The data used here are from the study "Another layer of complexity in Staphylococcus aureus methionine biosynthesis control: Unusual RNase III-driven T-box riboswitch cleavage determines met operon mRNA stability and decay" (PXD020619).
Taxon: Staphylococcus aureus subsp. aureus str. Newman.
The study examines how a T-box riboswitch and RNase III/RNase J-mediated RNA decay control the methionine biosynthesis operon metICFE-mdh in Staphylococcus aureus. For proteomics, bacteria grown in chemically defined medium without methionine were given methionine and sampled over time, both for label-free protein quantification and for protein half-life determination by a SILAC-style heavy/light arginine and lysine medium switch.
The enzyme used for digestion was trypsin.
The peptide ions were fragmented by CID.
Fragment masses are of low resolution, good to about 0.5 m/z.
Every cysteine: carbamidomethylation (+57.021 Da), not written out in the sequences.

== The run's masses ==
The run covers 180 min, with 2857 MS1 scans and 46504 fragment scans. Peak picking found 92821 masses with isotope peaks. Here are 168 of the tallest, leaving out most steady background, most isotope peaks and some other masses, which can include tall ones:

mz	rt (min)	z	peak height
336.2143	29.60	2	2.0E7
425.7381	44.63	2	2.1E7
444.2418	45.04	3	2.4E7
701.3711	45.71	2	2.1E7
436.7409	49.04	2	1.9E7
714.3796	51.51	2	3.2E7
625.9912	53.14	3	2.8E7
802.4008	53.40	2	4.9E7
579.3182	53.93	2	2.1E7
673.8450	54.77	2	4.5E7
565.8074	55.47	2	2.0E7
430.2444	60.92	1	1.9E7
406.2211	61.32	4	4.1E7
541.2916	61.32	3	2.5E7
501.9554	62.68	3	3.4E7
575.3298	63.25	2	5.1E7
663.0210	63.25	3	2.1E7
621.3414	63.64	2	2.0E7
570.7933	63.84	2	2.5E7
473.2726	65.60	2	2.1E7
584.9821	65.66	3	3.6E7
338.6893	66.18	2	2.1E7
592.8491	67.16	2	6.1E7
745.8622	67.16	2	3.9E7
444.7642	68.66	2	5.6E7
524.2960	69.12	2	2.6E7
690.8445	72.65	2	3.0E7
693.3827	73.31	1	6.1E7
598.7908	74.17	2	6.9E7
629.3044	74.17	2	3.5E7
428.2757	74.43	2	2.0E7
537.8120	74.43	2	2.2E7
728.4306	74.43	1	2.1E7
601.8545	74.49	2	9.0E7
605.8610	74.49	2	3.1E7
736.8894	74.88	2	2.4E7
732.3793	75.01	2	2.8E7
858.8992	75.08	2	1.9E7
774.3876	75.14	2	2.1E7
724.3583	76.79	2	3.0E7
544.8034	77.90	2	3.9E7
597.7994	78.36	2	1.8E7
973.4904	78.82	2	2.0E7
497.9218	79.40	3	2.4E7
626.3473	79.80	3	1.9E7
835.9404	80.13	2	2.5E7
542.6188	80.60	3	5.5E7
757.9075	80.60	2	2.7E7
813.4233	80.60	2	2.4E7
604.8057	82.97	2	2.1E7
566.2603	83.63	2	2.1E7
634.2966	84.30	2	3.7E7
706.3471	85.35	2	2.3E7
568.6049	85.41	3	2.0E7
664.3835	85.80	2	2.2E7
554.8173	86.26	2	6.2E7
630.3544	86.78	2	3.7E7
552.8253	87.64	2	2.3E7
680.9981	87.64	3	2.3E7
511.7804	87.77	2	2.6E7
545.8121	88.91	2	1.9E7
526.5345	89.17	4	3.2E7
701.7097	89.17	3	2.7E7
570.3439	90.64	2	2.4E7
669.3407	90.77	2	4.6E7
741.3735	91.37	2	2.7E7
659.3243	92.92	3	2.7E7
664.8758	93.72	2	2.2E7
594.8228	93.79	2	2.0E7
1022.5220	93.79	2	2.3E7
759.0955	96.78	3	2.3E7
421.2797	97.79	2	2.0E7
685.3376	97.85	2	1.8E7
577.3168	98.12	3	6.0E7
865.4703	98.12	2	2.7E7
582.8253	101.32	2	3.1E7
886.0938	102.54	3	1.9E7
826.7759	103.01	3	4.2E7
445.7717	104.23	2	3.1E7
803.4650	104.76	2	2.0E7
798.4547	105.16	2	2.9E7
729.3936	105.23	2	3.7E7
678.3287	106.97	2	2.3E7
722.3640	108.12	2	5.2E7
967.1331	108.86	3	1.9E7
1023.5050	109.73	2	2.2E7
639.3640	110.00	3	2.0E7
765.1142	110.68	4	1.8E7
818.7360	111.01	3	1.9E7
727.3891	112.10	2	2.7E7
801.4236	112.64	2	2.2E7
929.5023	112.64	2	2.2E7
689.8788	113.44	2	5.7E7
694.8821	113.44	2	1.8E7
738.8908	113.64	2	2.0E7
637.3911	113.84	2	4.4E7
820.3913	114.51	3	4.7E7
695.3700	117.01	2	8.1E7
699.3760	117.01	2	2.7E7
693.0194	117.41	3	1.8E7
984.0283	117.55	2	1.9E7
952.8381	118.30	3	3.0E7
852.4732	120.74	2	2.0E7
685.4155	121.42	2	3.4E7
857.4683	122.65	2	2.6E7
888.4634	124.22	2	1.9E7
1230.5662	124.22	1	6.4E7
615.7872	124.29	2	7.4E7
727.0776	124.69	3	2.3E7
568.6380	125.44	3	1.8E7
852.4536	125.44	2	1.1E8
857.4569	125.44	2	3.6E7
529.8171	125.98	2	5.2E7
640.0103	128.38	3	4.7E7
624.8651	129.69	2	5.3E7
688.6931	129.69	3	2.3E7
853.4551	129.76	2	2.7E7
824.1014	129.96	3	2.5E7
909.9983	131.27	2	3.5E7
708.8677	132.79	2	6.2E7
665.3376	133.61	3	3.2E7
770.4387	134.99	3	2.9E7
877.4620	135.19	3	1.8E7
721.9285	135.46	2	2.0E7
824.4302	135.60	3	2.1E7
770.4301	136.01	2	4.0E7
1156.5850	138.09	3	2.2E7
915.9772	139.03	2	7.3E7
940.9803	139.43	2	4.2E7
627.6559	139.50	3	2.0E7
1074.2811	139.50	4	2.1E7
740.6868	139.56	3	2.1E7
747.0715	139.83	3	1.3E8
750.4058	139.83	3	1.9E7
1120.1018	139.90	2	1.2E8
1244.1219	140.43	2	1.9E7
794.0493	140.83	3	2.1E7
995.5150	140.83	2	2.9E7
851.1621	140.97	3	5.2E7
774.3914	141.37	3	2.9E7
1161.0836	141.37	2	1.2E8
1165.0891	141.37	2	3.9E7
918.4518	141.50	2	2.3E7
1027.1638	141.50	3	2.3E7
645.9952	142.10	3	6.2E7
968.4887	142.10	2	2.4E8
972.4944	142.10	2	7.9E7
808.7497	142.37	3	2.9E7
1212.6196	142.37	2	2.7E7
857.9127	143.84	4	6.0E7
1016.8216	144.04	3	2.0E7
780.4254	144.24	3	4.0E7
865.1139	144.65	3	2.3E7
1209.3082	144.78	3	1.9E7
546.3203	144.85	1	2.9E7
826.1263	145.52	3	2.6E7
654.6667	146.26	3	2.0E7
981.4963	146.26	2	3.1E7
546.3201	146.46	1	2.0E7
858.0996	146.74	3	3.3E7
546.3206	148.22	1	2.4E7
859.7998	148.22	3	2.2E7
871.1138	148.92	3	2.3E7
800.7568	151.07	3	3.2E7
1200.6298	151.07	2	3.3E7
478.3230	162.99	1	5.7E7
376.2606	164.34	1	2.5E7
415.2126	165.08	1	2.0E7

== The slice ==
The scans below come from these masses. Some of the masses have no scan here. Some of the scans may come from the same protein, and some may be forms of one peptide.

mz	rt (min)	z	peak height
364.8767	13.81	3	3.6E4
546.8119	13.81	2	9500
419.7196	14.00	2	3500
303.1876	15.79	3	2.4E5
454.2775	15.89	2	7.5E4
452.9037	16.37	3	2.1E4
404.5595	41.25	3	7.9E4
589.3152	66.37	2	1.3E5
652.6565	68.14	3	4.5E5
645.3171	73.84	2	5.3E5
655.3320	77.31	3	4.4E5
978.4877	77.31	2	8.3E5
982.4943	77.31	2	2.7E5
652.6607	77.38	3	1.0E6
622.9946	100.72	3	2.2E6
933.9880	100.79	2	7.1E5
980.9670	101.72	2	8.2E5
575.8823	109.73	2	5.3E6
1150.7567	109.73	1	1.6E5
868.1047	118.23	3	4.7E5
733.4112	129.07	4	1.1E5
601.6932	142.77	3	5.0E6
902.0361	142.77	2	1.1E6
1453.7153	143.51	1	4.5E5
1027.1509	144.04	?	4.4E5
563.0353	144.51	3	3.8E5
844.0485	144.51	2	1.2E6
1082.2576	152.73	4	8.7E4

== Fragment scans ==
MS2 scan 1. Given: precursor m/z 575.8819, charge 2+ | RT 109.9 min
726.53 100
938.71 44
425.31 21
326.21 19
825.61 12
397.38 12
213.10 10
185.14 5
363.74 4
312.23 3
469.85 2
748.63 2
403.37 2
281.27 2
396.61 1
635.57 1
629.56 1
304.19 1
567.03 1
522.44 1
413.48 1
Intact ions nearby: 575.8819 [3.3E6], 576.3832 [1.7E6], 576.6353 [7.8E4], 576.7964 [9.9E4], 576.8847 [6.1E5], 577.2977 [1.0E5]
Fragment matches: {"726.53": "y6", "938.71": "y8", "425.31": "b4", "326.21": "b3", "825.61": "y7", "397.38": "a4", "213.10": "b2", "185.14": "a2", "363.74": "y6++", "748.63": "b7", "403.37": "y3", "635.57": "b6", "304.19": "y2", "522.44": "b5"}
Rank 1: IVLVPLIVER [secure, 99%]
From: Uncharacterized protein (NWMN_0651, A0A0H3K7G8)

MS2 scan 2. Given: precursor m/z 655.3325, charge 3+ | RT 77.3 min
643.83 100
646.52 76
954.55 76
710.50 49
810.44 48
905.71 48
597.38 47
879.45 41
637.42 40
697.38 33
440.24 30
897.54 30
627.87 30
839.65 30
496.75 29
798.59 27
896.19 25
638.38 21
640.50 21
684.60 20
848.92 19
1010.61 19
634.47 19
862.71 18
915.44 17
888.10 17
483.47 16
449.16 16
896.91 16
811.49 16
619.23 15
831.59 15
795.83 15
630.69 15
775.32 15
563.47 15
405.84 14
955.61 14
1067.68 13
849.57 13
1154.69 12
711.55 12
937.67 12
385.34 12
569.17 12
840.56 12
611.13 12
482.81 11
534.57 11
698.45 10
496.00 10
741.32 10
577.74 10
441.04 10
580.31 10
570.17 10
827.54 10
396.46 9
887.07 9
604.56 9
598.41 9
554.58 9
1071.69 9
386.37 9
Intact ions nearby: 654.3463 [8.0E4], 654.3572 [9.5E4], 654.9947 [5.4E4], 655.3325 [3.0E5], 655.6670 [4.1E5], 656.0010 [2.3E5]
Fragment matches: {"954.55": "y8", "710.50": "y6", "810.44": "b7", "905.71": "b16++", "597.38": "y5", "879.45": "b8-H2O", "697.38": "b6", "440.24": "b4", "897.54": "b8", "627.87": "b11++", "839.65": "y7", "798.59": "b14++", "684.60": "b12++", "848.92": "b15++", "1010.61": "b9", "634.47": "y11++", "483.47": "y4", "811.49": "b7 isotope", "563.47": "b10++", "405.84": "b7++", "955.61": "y8 isotope", "1067.68": "y9", "1154.69": "y10", "711.55": "y6 isotope", "840.56": "y7 isotope", "534.57": "y9++", "741.32": "b13++", "441.04": "b4 isotope", "598.41": "y5 isotope"}
Rank 1: HSTNEQLSLDEINNTIK(+8) [secure, 99%]
From: Divalent metal cation transporter MntH (mntH, A6QFW1)

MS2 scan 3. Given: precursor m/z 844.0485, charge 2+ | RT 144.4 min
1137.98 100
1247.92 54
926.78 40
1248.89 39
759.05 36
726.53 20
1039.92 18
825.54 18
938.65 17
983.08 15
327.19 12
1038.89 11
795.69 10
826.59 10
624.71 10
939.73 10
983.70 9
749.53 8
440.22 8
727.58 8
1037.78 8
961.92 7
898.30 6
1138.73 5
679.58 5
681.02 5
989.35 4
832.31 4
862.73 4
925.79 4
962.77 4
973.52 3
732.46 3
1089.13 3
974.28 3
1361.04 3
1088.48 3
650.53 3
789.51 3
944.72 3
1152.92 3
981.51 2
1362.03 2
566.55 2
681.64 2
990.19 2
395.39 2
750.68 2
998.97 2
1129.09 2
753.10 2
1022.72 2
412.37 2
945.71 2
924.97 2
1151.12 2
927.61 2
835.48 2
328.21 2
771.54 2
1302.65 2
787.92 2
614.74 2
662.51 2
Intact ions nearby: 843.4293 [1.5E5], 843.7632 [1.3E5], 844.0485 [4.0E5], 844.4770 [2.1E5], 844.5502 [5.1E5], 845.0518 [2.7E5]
Against scan 1, this peptide measures about 536.33 Da heavier. Shared peaks include scan 1's y6, y7 and y8. Moved by the same mass: scan 1's b2 to 749.53 (b7 here), b3 to 862.73 (b8 here).
Fragment matches: {"1247.92": "y11", "1248.89": "y11 isotope", "726.53": "y6", "825.54": "y7", "938.65": "y8", "327.19": "b3", "826.59": "y7 isotope", "624.71": "y11++", "939.73": "y8 isotope", "749.53": "b7", "440.22": "b4", "727.58": "y6 isotope", "1037.78": "y9", "681.02": "y12++", "862.73": "b8", "732.46": "b7-NH3", "1361.04": "y12", "650.53": "b6", "944.72": "b9-NH3", "1362.03": "y12 isotope", "750.68": "b7 isotope", "412.37": "a4"}
Rank 1: INVLPIVLVPLIVER [secure, 99%]
From: Uncharacterized protein (NWMN_0651, A0A0H3K7G8)

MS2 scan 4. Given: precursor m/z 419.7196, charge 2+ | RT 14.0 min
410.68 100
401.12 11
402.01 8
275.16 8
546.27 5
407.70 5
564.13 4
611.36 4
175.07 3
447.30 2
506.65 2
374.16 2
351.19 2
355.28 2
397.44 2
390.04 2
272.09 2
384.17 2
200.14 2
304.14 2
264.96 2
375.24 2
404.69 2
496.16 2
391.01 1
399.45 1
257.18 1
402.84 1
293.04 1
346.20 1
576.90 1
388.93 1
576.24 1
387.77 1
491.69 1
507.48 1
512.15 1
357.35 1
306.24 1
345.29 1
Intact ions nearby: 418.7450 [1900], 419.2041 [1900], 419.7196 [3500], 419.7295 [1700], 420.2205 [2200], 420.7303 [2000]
Fragment matches: {"410.68": "precursor-H2O++", "564.13": "b5", "447.30": "y4", "374.16": "b3-H2O", "355.28": "y6++", "390.04": "y3"}
Rank 1: EYVGDKK [probable, 90%]
From: Uncharacterized protein (NWMN_0651, A0A0H3K7G8)

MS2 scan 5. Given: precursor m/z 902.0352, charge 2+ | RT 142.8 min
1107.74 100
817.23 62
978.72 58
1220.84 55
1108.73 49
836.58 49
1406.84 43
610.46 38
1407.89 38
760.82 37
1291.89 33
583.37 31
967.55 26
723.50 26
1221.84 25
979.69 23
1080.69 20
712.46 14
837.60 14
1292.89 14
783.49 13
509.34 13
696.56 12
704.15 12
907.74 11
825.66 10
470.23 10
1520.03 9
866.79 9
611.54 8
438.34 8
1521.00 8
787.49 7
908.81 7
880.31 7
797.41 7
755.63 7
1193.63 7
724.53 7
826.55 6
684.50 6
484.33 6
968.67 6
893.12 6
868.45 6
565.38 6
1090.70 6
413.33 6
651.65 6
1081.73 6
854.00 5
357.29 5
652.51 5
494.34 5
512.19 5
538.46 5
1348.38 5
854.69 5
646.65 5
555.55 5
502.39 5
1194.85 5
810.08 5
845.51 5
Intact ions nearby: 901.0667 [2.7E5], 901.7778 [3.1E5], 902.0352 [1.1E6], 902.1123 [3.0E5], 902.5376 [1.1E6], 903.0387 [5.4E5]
Fragment matches: {"1107.74": "y10", "817.23": "y15++", "978.72": "y9", "1220.84": "y11", "1108.73": "y10 isotope", "836.58": "y7", "1406.84": "y13", "610.46": "y5", "1407.89": "y13 isotope", "760.82": "y14++", "1291.89": "y12", "583.37": "b6", "967.55": "b10", "723.50": "y6", "1221.84": "y11 isotope", "979.69": "y9 isotope", "1080.69": "b11", "837.60": "y7 isotope", "1292.89": "y12 isotope", "509.34": "y4", "696.56": "b7", "704.15": "y13++", "907.74": "y8", "825.66": "b8", "1520.03": "y14", "866.79": "y16++", "611.54": "y5 isotope", "438.34": "y3", "1521.00": "y14 isotope", "908.81": "y8 isotope", "724.53": "y6 isotope", "826.55": "b8 isotope", "484.33": "a5", "968.67": "b10 isotope", "893.12": "precursor-H2O++", "565.38": "b6-H2O", "1090.70": "y10-NH3", "1081.73": "b11 isotope", "494.34": "b5-H2O", "646.65": "y12++", "555.55": "a6"}
Rank 1: AVLIDAIEAALITAYKK [secure, 99%]
From: Transcription termination/antitermination protein NusA (nusA, A0A0H3K8E2)

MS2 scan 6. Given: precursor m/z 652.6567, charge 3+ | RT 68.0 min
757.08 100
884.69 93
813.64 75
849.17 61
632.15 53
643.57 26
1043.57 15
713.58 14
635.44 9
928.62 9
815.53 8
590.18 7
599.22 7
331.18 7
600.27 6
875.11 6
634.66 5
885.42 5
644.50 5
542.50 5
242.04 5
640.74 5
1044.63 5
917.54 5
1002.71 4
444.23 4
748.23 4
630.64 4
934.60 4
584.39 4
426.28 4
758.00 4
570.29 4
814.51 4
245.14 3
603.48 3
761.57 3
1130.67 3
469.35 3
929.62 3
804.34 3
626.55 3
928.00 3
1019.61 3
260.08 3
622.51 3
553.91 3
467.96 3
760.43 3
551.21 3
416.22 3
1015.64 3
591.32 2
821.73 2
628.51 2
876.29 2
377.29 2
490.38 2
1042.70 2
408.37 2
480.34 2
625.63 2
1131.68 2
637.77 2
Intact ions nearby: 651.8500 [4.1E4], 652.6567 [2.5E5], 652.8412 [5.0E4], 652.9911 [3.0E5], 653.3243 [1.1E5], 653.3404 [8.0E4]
Fragment matches: {"757.08": "y14++", "884.69": "y17++", "813.64": "y15++", "849.17": "y16++", "713.58": "y13++", "331.18": "b4", "444.23": "b5", "426.28": "b5-H2O", "570.29": "y10++", "928.00": "y18++", "1019.61": "b11", "260.08": "b3"}
Rank 1: TSAAISNTASDVKEYVGDK [probable, 90%]
From: Uncharacterized protein (NWMN_0651, A0A0H3K7G8)

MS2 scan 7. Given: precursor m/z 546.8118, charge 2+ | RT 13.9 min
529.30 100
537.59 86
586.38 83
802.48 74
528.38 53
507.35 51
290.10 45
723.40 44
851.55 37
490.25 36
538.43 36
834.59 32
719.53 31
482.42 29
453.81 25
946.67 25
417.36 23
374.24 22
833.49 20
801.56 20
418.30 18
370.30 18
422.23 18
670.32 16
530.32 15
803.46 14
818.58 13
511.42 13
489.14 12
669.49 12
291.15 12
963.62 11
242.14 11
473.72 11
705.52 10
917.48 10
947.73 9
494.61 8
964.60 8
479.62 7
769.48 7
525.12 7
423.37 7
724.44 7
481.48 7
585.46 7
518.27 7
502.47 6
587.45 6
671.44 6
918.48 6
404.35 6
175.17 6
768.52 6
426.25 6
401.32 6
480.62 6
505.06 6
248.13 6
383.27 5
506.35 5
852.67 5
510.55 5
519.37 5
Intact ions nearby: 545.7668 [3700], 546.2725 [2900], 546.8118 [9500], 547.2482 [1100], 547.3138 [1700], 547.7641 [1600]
Fragment matches: {"537.59": "precursor-H2O++", "586.38": "y5", "507.35": "b4", "723.40": "y6", "851.55": "y7", "719.53": "b6", "946.67": "b8", "417.36": "y7-H2O++", "374.24": "y3", "833.49": "y7-H2O", "801.56": "b7-NH3", "370.30": "b3", "818.58": "b7", "242.14": "b2", "947.73": "b8 isotope", "724.44": "y6 isotope", "426.25": "y7++", "852.67": "y7 isotope"}
Rank 1: IKQHPDVQK [secure, 99%]
From: Uncharacterized protein (NWMN_0651, A0A0H3K7G8)

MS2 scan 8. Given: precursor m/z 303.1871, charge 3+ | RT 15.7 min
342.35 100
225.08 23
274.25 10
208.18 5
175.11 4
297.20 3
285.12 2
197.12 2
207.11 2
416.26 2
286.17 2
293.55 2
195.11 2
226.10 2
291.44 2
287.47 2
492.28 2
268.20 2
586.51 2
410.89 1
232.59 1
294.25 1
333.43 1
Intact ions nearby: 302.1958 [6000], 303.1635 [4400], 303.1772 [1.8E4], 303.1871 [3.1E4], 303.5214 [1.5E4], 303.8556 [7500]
Fragment matches: {"342.35": "y6++", "225.08": "b2", "274.25": "y7+++", "175.11": "y1", "297.20": "precursor-H2O+++", "197.12": "a2", "207.11": "b2-H2O", "416.26": "y3", "492.28": "b5"}
Rank 1: SHPGLLKR [secure, 99%]
From: Transcription termination/antitermination protein NusA (nusA, A0A0H3K8E2)

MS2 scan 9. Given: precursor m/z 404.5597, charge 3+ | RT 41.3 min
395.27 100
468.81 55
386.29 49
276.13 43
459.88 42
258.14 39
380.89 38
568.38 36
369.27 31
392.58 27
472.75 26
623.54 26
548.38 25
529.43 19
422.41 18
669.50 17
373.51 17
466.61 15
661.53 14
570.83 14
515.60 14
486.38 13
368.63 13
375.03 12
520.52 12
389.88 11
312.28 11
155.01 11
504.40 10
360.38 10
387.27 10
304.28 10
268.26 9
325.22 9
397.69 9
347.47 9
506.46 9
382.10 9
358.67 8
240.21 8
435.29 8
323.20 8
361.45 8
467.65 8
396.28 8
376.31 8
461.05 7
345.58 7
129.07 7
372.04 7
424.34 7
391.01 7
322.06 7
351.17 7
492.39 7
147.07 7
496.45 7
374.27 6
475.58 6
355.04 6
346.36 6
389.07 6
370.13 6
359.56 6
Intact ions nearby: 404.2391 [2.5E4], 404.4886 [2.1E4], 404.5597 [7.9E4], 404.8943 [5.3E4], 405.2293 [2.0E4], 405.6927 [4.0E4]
Fragment matches: {"468.81": "b9++", "276.13": "y2", "459.88": "b9-H2O++", "369.27": "b4", "472.75": "y8++", "529.43": "y9++", "422.41": "y7++", "486.38": "y4-H2O", "155.01": "b2", "504.40": "y4", "268.26": "b3", "240.21": "a3", "351.17": "b4-H2O", "147.07": "y1", "355.04": "b7++", "370.13": "b4 isotope"}
Rank 1: (+26)-AGLTPNKLDEK [favoured, 70%]
From: Uncharacterized protein (NWMN_0651, A0A0H3K7G8), if the peptide is right

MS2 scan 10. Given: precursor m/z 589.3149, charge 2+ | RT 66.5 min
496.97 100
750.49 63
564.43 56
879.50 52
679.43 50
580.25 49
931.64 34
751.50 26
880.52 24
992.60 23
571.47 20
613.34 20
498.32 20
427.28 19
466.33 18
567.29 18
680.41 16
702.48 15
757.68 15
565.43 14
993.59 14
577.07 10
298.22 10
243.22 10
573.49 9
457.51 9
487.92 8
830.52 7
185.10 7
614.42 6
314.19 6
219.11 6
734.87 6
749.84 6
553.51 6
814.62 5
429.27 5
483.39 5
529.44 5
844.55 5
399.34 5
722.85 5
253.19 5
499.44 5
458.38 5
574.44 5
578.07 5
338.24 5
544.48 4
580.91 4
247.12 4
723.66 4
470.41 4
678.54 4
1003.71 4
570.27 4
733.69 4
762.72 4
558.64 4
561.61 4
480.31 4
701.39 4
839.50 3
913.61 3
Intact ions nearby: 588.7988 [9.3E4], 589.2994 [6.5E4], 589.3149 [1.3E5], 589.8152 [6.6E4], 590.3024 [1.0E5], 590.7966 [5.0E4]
Fragment matches: {"580.25": "precursor-H2O++", "931.64": "y8", "466.33": "y8++", "702.48": "y6", "573.49": "y5", "457.51": "y8-H2O++", "830.52": "y7", "574.44": "y5 isotope", "247.12": "b2", "1003.71": "b9", "913.61": "y8-H2O"}
Rank 1: FVTQEDGLIR [probable, 90%]
From: Single-stranded-DNA-specific exonuclease RecJ (recJ, A0A0H3KD50)

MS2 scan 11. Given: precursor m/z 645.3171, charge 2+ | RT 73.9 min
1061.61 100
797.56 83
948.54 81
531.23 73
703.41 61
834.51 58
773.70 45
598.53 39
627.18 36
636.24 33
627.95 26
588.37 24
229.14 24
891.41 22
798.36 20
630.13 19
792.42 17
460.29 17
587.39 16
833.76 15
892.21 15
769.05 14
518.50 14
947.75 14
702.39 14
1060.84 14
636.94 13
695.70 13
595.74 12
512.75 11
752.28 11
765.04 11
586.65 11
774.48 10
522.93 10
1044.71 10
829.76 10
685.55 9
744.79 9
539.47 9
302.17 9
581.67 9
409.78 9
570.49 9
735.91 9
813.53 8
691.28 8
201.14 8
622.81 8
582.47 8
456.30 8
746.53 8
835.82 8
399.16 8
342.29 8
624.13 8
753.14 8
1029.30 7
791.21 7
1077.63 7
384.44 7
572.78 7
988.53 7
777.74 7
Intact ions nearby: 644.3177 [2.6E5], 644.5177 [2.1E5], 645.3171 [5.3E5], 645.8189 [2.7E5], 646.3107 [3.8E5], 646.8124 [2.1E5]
Fragment matches: {"1061.61": "y9", "948.54": "y8", "531.23": "y9++", "703.41": "y6", "834.51": "y7", "636.24": "precursor-H2O++", "588.37": "y5", "229.14": "b2", "460.29": "y4", "587.39": "b5", "702.39": "b6", "302.17": "y2", "201.14": "a2", "456.30": "b4", "342.29": "b3", "988.53": "b9"}
Rank 1: VELNMDQGTFK(+8) [secure, 99%]
From: Transcription termination/antitermination protein NusA (nusA, A0A0H3K8E2)

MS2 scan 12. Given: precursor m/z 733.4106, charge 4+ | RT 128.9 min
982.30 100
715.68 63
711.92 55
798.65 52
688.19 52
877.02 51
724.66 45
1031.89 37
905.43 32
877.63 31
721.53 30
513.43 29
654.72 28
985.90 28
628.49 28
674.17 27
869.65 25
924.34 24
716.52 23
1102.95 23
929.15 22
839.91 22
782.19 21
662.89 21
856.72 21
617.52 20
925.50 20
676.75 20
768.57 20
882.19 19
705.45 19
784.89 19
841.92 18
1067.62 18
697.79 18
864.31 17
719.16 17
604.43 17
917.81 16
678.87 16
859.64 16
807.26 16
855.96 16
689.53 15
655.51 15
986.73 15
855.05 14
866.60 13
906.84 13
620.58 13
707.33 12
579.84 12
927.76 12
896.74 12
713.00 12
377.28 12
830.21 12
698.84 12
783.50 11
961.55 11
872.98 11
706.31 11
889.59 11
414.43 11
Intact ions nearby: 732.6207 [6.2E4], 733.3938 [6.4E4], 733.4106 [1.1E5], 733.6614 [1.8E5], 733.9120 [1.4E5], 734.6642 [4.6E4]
Fragment matches: {"982.30": "b20++", "711.92": "b22+++", "798.65": "y8", "688.19": "b21+++", "877.02": "b18++", "1031.89": "b21++", "905.43": "b28+++", "513.43": "y5", "628.49": "y6", "869.65": "y9", "1102.95": "b23++", "414.43": "y4"}
Rank 1: VDKHSTGGVGDTTTLVLAPLVAAVDVPVAK [secure, 99%]
From: Pyrimidine-nucleoside phosphorylase (pdp, Q99SC3)

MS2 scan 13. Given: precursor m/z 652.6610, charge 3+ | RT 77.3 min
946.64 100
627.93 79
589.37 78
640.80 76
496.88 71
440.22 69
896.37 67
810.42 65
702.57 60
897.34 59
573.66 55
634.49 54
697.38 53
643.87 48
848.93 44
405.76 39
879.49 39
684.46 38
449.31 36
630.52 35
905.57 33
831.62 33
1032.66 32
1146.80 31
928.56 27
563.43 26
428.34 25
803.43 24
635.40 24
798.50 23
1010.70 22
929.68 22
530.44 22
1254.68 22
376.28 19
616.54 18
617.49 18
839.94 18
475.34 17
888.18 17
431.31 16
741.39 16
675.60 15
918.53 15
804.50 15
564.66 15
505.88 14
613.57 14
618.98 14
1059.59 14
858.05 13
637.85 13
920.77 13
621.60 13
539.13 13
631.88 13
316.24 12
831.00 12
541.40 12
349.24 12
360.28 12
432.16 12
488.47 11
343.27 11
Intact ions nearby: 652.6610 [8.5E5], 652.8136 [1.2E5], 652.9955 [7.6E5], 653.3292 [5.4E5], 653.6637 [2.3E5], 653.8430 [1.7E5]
Compared with scan 2, this peptide measures about 8.01 Da lighter. The peaks in common include that scan's b9, b10++, b11++, b12++, b13++, b14++, b15++ and b16++. Moved by the same mass: that scan's y4 to 475.34, y5 to 589.37, y6 to 702.57, y7 to 831.62, y8 to 946.64.
Fragment matches: {"946.64": "y8", "627.93": "b11++", "589.37": "y5", "440.22": "b4", "810.42": "b7", "702.57": "y6", "573.66": "y10++", "697.38": "b6", "848.93": "b15++", "405.76": "b7++", "684.46": "b12++", "449.31": "b8++", "630.52": "y11++", "905.57": "b16++", "831.62": "y7", "1146.80": "y10", "563.43": "b10++", "798.50": "b14++", "1010.70": "b9", "530.44": "y9++", "1254.68": "b11", "839.94": "b15-H2O++", "475.34": "y4", "741.39": "b13++", "675.60": "b12-H2O++", "505.88": "b9++", "618.98": "b11-H2O++", "1059.59": "y9", "621.60": "y11-H2O++", "349.24": "b6++", "343.27": "y3-H2O"}
Rank 1: HSTNEQLSLDEINNTIK [secure, 99%]
From: Divalent metal cation transporter MntH (mntH, A6QFW1)

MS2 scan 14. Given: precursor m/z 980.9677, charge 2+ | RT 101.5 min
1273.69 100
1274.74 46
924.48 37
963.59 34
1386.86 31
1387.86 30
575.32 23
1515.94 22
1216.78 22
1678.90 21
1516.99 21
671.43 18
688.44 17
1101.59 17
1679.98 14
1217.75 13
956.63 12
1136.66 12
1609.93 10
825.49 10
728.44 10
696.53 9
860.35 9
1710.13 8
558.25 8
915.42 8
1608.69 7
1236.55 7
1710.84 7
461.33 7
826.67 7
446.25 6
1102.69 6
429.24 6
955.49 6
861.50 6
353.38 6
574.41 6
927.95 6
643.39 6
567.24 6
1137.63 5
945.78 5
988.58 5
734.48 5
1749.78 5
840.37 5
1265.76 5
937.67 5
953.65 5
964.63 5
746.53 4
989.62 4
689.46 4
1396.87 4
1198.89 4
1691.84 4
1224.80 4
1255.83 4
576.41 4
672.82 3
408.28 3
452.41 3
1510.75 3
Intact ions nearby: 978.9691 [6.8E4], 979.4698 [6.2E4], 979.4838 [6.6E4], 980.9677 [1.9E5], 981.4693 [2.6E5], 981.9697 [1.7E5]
Fragment matches: {"1273.69": "y11", "1274.74": "y11 isotope", "1386.86": "y12", "1387.86": "y12 isotope", "575.32": "b5", "1515.94": "y13", "1216.78": "y10", "1678.90": "y14", "1516.99": "y13 isotope", "671.43": "b6-NH3", "688.44": "b6", "1101.59": "y9", "1679.98": "y14 isotope", "1217.75": "y10 isotope", "956.63": "b9-NH3", "1136.66": "b10", "825.49": "y7", "728.44": "b7-NH3", "696.53": "y6", "860.35": "b8", "1710.13": "b15", "558.25": "b5-NH3", "1608.69": "b14", "826.67": "y7 isotope", "446.25": "b4", "1102.69": "y9 isotope", "429.24": "b4-NH3", "955.49": "b9-H2O", "861.50": "b8 isotope", "353.38": "y3", "567.24": "y5", "1137.63": "b10 isotope", "988.58": "y8", "1749.78": "y15", "1265.76": "b11", "689.46": "b6 isotope", "1691.84": "b15-H2O", "1255.83": "y11-H2O", "576.41": "b5 isotope", "452.41": "y4"}
Rank 1: NPAYEIGDIYEEDVTPK(+8) [secure, 99%]
From: Transcription termination/antitermination protein NusA (nusA, A0A0H3K8E2)

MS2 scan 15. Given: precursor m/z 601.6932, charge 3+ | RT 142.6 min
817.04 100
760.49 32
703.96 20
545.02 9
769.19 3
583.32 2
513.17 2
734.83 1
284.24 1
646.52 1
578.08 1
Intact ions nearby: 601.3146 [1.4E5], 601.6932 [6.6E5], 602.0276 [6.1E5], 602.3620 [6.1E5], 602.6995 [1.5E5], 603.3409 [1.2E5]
Same neutral mass as scan 5, in a different charge state and at about the same time. Shared peaks include scan 5's b6, y13++, y14++ and y15++.
Fragment matches: {"817.04": "y15++", "760.49": "y14++", "703.96": "y13++", "545.02": "y15+++", "583.32": "b6", "284.24": "b3"}
Rank 1: AVLIDAIEAALITAYKK [probable, 90%]
From: Transcription termination/antitermination protein NusA (nusA, A0A0H3K8E2)

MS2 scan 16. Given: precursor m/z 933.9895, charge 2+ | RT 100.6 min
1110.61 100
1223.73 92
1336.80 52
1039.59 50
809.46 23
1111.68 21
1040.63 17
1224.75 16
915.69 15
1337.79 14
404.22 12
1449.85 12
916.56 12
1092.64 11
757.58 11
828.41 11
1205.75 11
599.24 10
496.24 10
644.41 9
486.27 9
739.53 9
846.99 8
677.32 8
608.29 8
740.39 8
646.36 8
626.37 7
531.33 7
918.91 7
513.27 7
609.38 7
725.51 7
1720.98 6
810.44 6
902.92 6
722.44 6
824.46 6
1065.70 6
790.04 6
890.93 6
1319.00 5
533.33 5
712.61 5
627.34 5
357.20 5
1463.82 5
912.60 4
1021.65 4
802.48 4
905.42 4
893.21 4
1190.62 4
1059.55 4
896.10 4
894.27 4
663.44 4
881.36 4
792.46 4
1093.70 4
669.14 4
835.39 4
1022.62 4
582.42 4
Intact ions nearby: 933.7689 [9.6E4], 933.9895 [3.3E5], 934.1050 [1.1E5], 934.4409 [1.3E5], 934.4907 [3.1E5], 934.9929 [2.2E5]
Fragment matches: {"1110.61": "y9", "1223.73": "y10", "1336.80": "y11", "1039.59": "y8", "809.46": "y6", "1111.68": "y9 isotope", "1040.63": "y8 isotope", "1224.75": "y10 isotope", "1337.79": "y11 isotope", "404.22": "y3", "1449.85": "y12", "1092.64": "y9-H2O", "757.58": "b7", "828.41": "b8", "1205.75": "y10-H2O", "644.41": "b6", "739.53": "b7-H2O", "846.99": "y14++", "646.36": "y5", "626.37": "b6-H2O", "531.33": "b5", "513.27": "b5-H2O", "725.51": "y12++", "1720.98": "b15", "790.04": "y13++", "533.33": "y4", "1463.82": "b13", "912.60": "b9-NH3", "1021.65": "y8-H2O", "792.46": "y6-NH3", "1093.70": "y9-H2O isotope", "669.14": "y11++"}
Rank 1: SSNELLLATEYLEKEK [secure, 99%]
From: Transcription termination/antitermination protein NusA (nusA, A0A0H3K8E2)

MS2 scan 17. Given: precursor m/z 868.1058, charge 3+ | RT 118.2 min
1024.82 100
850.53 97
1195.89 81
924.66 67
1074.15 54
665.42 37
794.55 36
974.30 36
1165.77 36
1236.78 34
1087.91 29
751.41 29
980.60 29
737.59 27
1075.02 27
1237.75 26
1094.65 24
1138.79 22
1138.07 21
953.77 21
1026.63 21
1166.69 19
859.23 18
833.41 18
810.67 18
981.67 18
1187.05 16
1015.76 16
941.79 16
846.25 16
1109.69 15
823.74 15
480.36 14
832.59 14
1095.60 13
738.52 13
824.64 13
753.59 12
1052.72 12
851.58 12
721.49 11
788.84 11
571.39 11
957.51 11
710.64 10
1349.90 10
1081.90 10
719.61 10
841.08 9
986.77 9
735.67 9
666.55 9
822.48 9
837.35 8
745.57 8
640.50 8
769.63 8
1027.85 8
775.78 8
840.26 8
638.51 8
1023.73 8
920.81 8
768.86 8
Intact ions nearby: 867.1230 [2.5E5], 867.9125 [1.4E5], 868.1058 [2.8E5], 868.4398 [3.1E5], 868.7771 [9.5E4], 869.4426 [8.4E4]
Fragment matches: no ion series assigned
Rank 1: unidentified

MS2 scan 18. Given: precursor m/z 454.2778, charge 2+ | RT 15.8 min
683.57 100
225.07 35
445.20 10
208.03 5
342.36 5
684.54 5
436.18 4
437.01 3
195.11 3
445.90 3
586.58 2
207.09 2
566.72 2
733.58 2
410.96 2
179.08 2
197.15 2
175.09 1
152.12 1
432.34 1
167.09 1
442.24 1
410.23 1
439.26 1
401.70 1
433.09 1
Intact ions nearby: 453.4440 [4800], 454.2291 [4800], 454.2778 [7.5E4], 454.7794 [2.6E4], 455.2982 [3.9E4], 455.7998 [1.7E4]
Fragment matches: {"683.57": "y6", "225.07": "b2", "445.20": "precursor-H2O++", "342.36": "y6++", "684.54": "y6 isotope", "586.58": "y5", "207.09": "b2-H2O", "733.58": "b7"}
Rank 1: SHPGLLKR [secure, 99%]
From: Transcription termination/antitermination protein NusA (nusA, A0A0H3K8E2)

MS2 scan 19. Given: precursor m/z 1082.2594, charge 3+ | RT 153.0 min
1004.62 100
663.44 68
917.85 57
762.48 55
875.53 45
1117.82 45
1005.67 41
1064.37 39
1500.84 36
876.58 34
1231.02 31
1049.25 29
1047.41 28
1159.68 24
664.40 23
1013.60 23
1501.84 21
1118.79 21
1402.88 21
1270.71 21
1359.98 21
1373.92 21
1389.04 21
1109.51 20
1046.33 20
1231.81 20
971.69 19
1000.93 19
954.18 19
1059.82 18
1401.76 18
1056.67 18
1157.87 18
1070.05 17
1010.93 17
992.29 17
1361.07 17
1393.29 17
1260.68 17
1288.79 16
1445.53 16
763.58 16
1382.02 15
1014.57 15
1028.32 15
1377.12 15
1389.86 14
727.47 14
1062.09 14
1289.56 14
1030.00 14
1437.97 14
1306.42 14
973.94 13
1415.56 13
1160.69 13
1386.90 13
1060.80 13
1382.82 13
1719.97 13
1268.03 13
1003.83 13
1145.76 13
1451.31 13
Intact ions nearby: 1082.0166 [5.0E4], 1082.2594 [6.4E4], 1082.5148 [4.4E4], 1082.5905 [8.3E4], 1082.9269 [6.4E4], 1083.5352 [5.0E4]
Fragment matches: no ion series assigned
Rank 1: no reliable match

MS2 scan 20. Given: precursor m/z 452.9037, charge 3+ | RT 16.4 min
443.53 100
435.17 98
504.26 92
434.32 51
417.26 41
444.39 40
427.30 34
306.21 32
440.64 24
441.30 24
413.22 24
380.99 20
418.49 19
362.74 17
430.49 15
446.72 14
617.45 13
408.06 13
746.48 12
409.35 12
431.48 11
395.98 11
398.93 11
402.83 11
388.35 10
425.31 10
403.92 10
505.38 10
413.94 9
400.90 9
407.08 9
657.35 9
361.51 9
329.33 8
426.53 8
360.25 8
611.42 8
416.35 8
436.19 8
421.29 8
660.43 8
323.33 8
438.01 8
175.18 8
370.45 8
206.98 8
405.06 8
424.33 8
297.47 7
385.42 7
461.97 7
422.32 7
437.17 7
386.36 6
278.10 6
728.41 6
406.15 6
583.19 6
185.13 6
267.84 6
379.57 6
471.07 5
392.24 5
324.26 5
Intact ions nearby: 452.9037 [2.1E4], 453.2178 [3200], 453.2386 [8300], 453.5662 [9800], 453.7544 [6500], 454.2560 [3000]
Fragment matches: {"504.26": "y5", "417.26": "y4", "427.30": "b7++", "306.21": "b5++", "617.45": "y6", "746.48": "y7", "505.38": "y5 isotope", "360.25": "y3", "611.42": "b5", "175.18": "y1", "728.41": "y7-H2O"}
Rank 1: NRKPDELSGGQR [secure, 99%]
From: Carnitine transport ATP-binding protein OpuCA (NWMN_0690, A0A0H3K7J7)

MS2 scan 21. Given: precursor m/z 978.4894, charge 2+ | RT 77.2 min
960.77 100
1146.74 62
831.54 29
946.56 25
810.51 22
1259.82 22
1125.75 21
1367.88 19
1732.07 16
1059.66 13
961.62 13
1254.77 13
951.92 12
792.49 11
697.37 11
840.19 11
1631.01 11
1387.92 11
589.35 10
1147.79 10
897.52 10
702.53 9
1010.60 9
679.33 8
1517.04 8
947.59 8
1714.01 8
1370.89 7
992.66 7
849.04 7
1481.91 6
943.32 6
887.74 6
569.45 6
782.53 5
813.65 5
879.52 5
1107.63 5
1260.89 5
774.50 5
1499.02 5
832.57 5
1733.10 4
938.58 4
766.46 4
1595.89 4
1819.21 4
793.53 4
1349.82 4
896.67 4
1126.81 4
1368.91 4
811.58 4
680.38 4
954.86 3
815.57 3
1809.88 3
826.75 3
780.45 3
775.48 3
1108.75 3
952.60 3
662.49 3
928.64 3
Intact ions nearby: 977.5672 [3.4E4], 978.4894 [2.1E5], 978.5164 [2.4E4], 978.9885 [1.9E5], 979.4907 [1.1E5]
Same neutral mass as scan 13, at another charge and at about the same time. Shared peaks include scan 13's b11, b15++, y5, y6, y7, y8, y9 and y10.
Fragment matches: {"1146.74": "y10", "831.54": "y7", "946.56": "y8", "810.51": "b7", "1259.82": "y11", "1125.75": "b10", "1367.88": "b12", "1732.07": "y15", "1059.66": "y9", "1254.77": "b11", "792.49": "b7-H2O", "697.37": "b6", "840.19": "b15-H2O++", "1631.01": "y14", "1387.92": "y12", "589.35": "y5", "1147.79": "y10 isotope", "897.52": "b8", "702.53": "y6", "1010.60": "b9", "679.33": "b6-H2O", "1517.04": "y13", "947.59": "y8 isotope", "1714.01": "y15-H2O", "1370.89": "y12-NH3", "992.66": "b9-H2O", "849.04": "b15++", "1481.91": "b13", "569.45": "b5", "782.53": "a7", "813.65": "y7-H2O", "879.52": "b8-H2O", "1107.63": "b10-H2O", "1260.89": "y11 isotope", "1499.02": "y13-H2O", "832.57": "y7 isotope", "1733.10": "y15 isotope", "1595.89": "b14", "1349.82": "b12-H2O", "1126.81": "b10 isotope", "1368.91": "b12 isotope", "811.58": "b7 isotope", "1809.88": "b16", "928.64": "y8-H2O"}
Rank 1: HSTNEQLSLDEINNTIK [secure, 99%]
From: Divalent metal cation transporter MntH (mntH, A6QFW1)

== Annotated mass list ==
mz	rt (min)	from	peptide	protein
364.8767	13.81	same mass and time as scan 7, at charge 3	IKQHPDVQK	Uncharacterized protein (A0A0H3K7G8)
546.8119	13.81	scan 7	IKQHPDVQK	Uncharacterized protein (A0A0H3K7G8)
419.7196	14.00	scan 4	EYVGDKK	Uncharacterized protein (A0A0H3K7G8)
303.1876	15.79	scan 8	SHPGLLKR	nusA
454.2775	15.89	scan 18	SHPGLLKR	nusA
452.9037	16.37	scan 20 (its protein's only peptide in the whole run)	NRKPDELSGGQR	Carnitine transport ATP-binding protein OpuCA (A0A0H3K7J7) (rests on one peptide)
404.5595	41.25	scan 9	(+26)-AGLTPNKLDEK (uncertain)	Uncharacterized protein (A0A0H3K7G8), if the peptide is right
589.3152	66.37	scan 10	FVTQEDGLIR	recJ
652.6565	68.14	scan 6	TSAAISNTASDVKEYVGDK	Uncharacterized protein (A0A0H3K7G8)
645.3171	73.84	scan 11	VELNMDQGTFK(+8)	nusA
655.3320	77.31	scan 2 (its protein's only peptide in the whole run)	HSTNEQLSLDEINNTIK(+8)	mntH (rests on one peptide)
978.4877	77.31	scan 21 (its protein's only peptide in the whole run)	HSTNEQLSLDEINNTIK	mntH (rests on one peptide)
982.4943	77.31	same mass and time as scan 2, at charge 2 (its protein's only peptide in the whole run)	HSTNEQLSLDEINNTIK(+8)	mntH (rests on one peptide)
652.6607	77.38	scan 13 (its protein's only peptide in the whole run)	HSTNEQLSLDEINNTIK	mntH (rests on one peptide)
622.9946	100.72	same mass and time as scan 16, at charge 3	SSNELLLATEYLEKEK	nusA
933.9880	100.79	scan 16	SSNELLLATEYLEKEK	nusA
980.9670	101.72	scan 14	NPAYEIGDIYEEDVTPK(+8)	nusA
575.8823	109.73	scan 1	IVLVPLIVER	Uncharacterized protein (A0A0H3K7G8)
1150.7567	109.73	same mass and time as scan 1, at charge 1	IVLVPLIVER	Uncharacterized protein (A0A0H3K7G8)
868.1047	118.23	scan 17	no label	-
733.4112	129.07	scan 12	VDKHSTGGVGDTTTLVLAPLVAAVDVPVAK	pdp
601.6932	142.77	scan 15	AVLIDAIEAALITAYKK	nusA
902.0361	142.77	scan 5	AVLIDAIEAALITAYKK	nusA
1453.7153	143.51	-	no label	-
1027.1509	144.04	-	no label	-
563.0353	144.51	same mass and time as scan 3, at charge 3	INVLPIVLVPLIVER	Uncharacterized protein (A0A0H3K7G8)
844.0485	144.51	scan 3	INVLPIVLVPLIVER	Uncharacterized protein (A0A0H3K7G8)
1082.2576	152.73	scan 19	no label	-

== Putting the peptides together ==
- Scans 1, 3, 4, 6 and 7: 5 peptides of Uncharacterized protein (NWMN_0651, A0A0H3K7G8). These scans cover residues 11-25, 28-36 and 48-67 of its 227 residues. Scan 9 may belong here too.
- Scans 5, 8, 11, 14, 15, 16 and 18: 5 peptides of Transcription termination/antitermination protein NusA (nusA, A0A0H3K8E2). These scans cover residues 2-17, 22-38, 48-58, 85-101 and 200-207 of its 391 residues.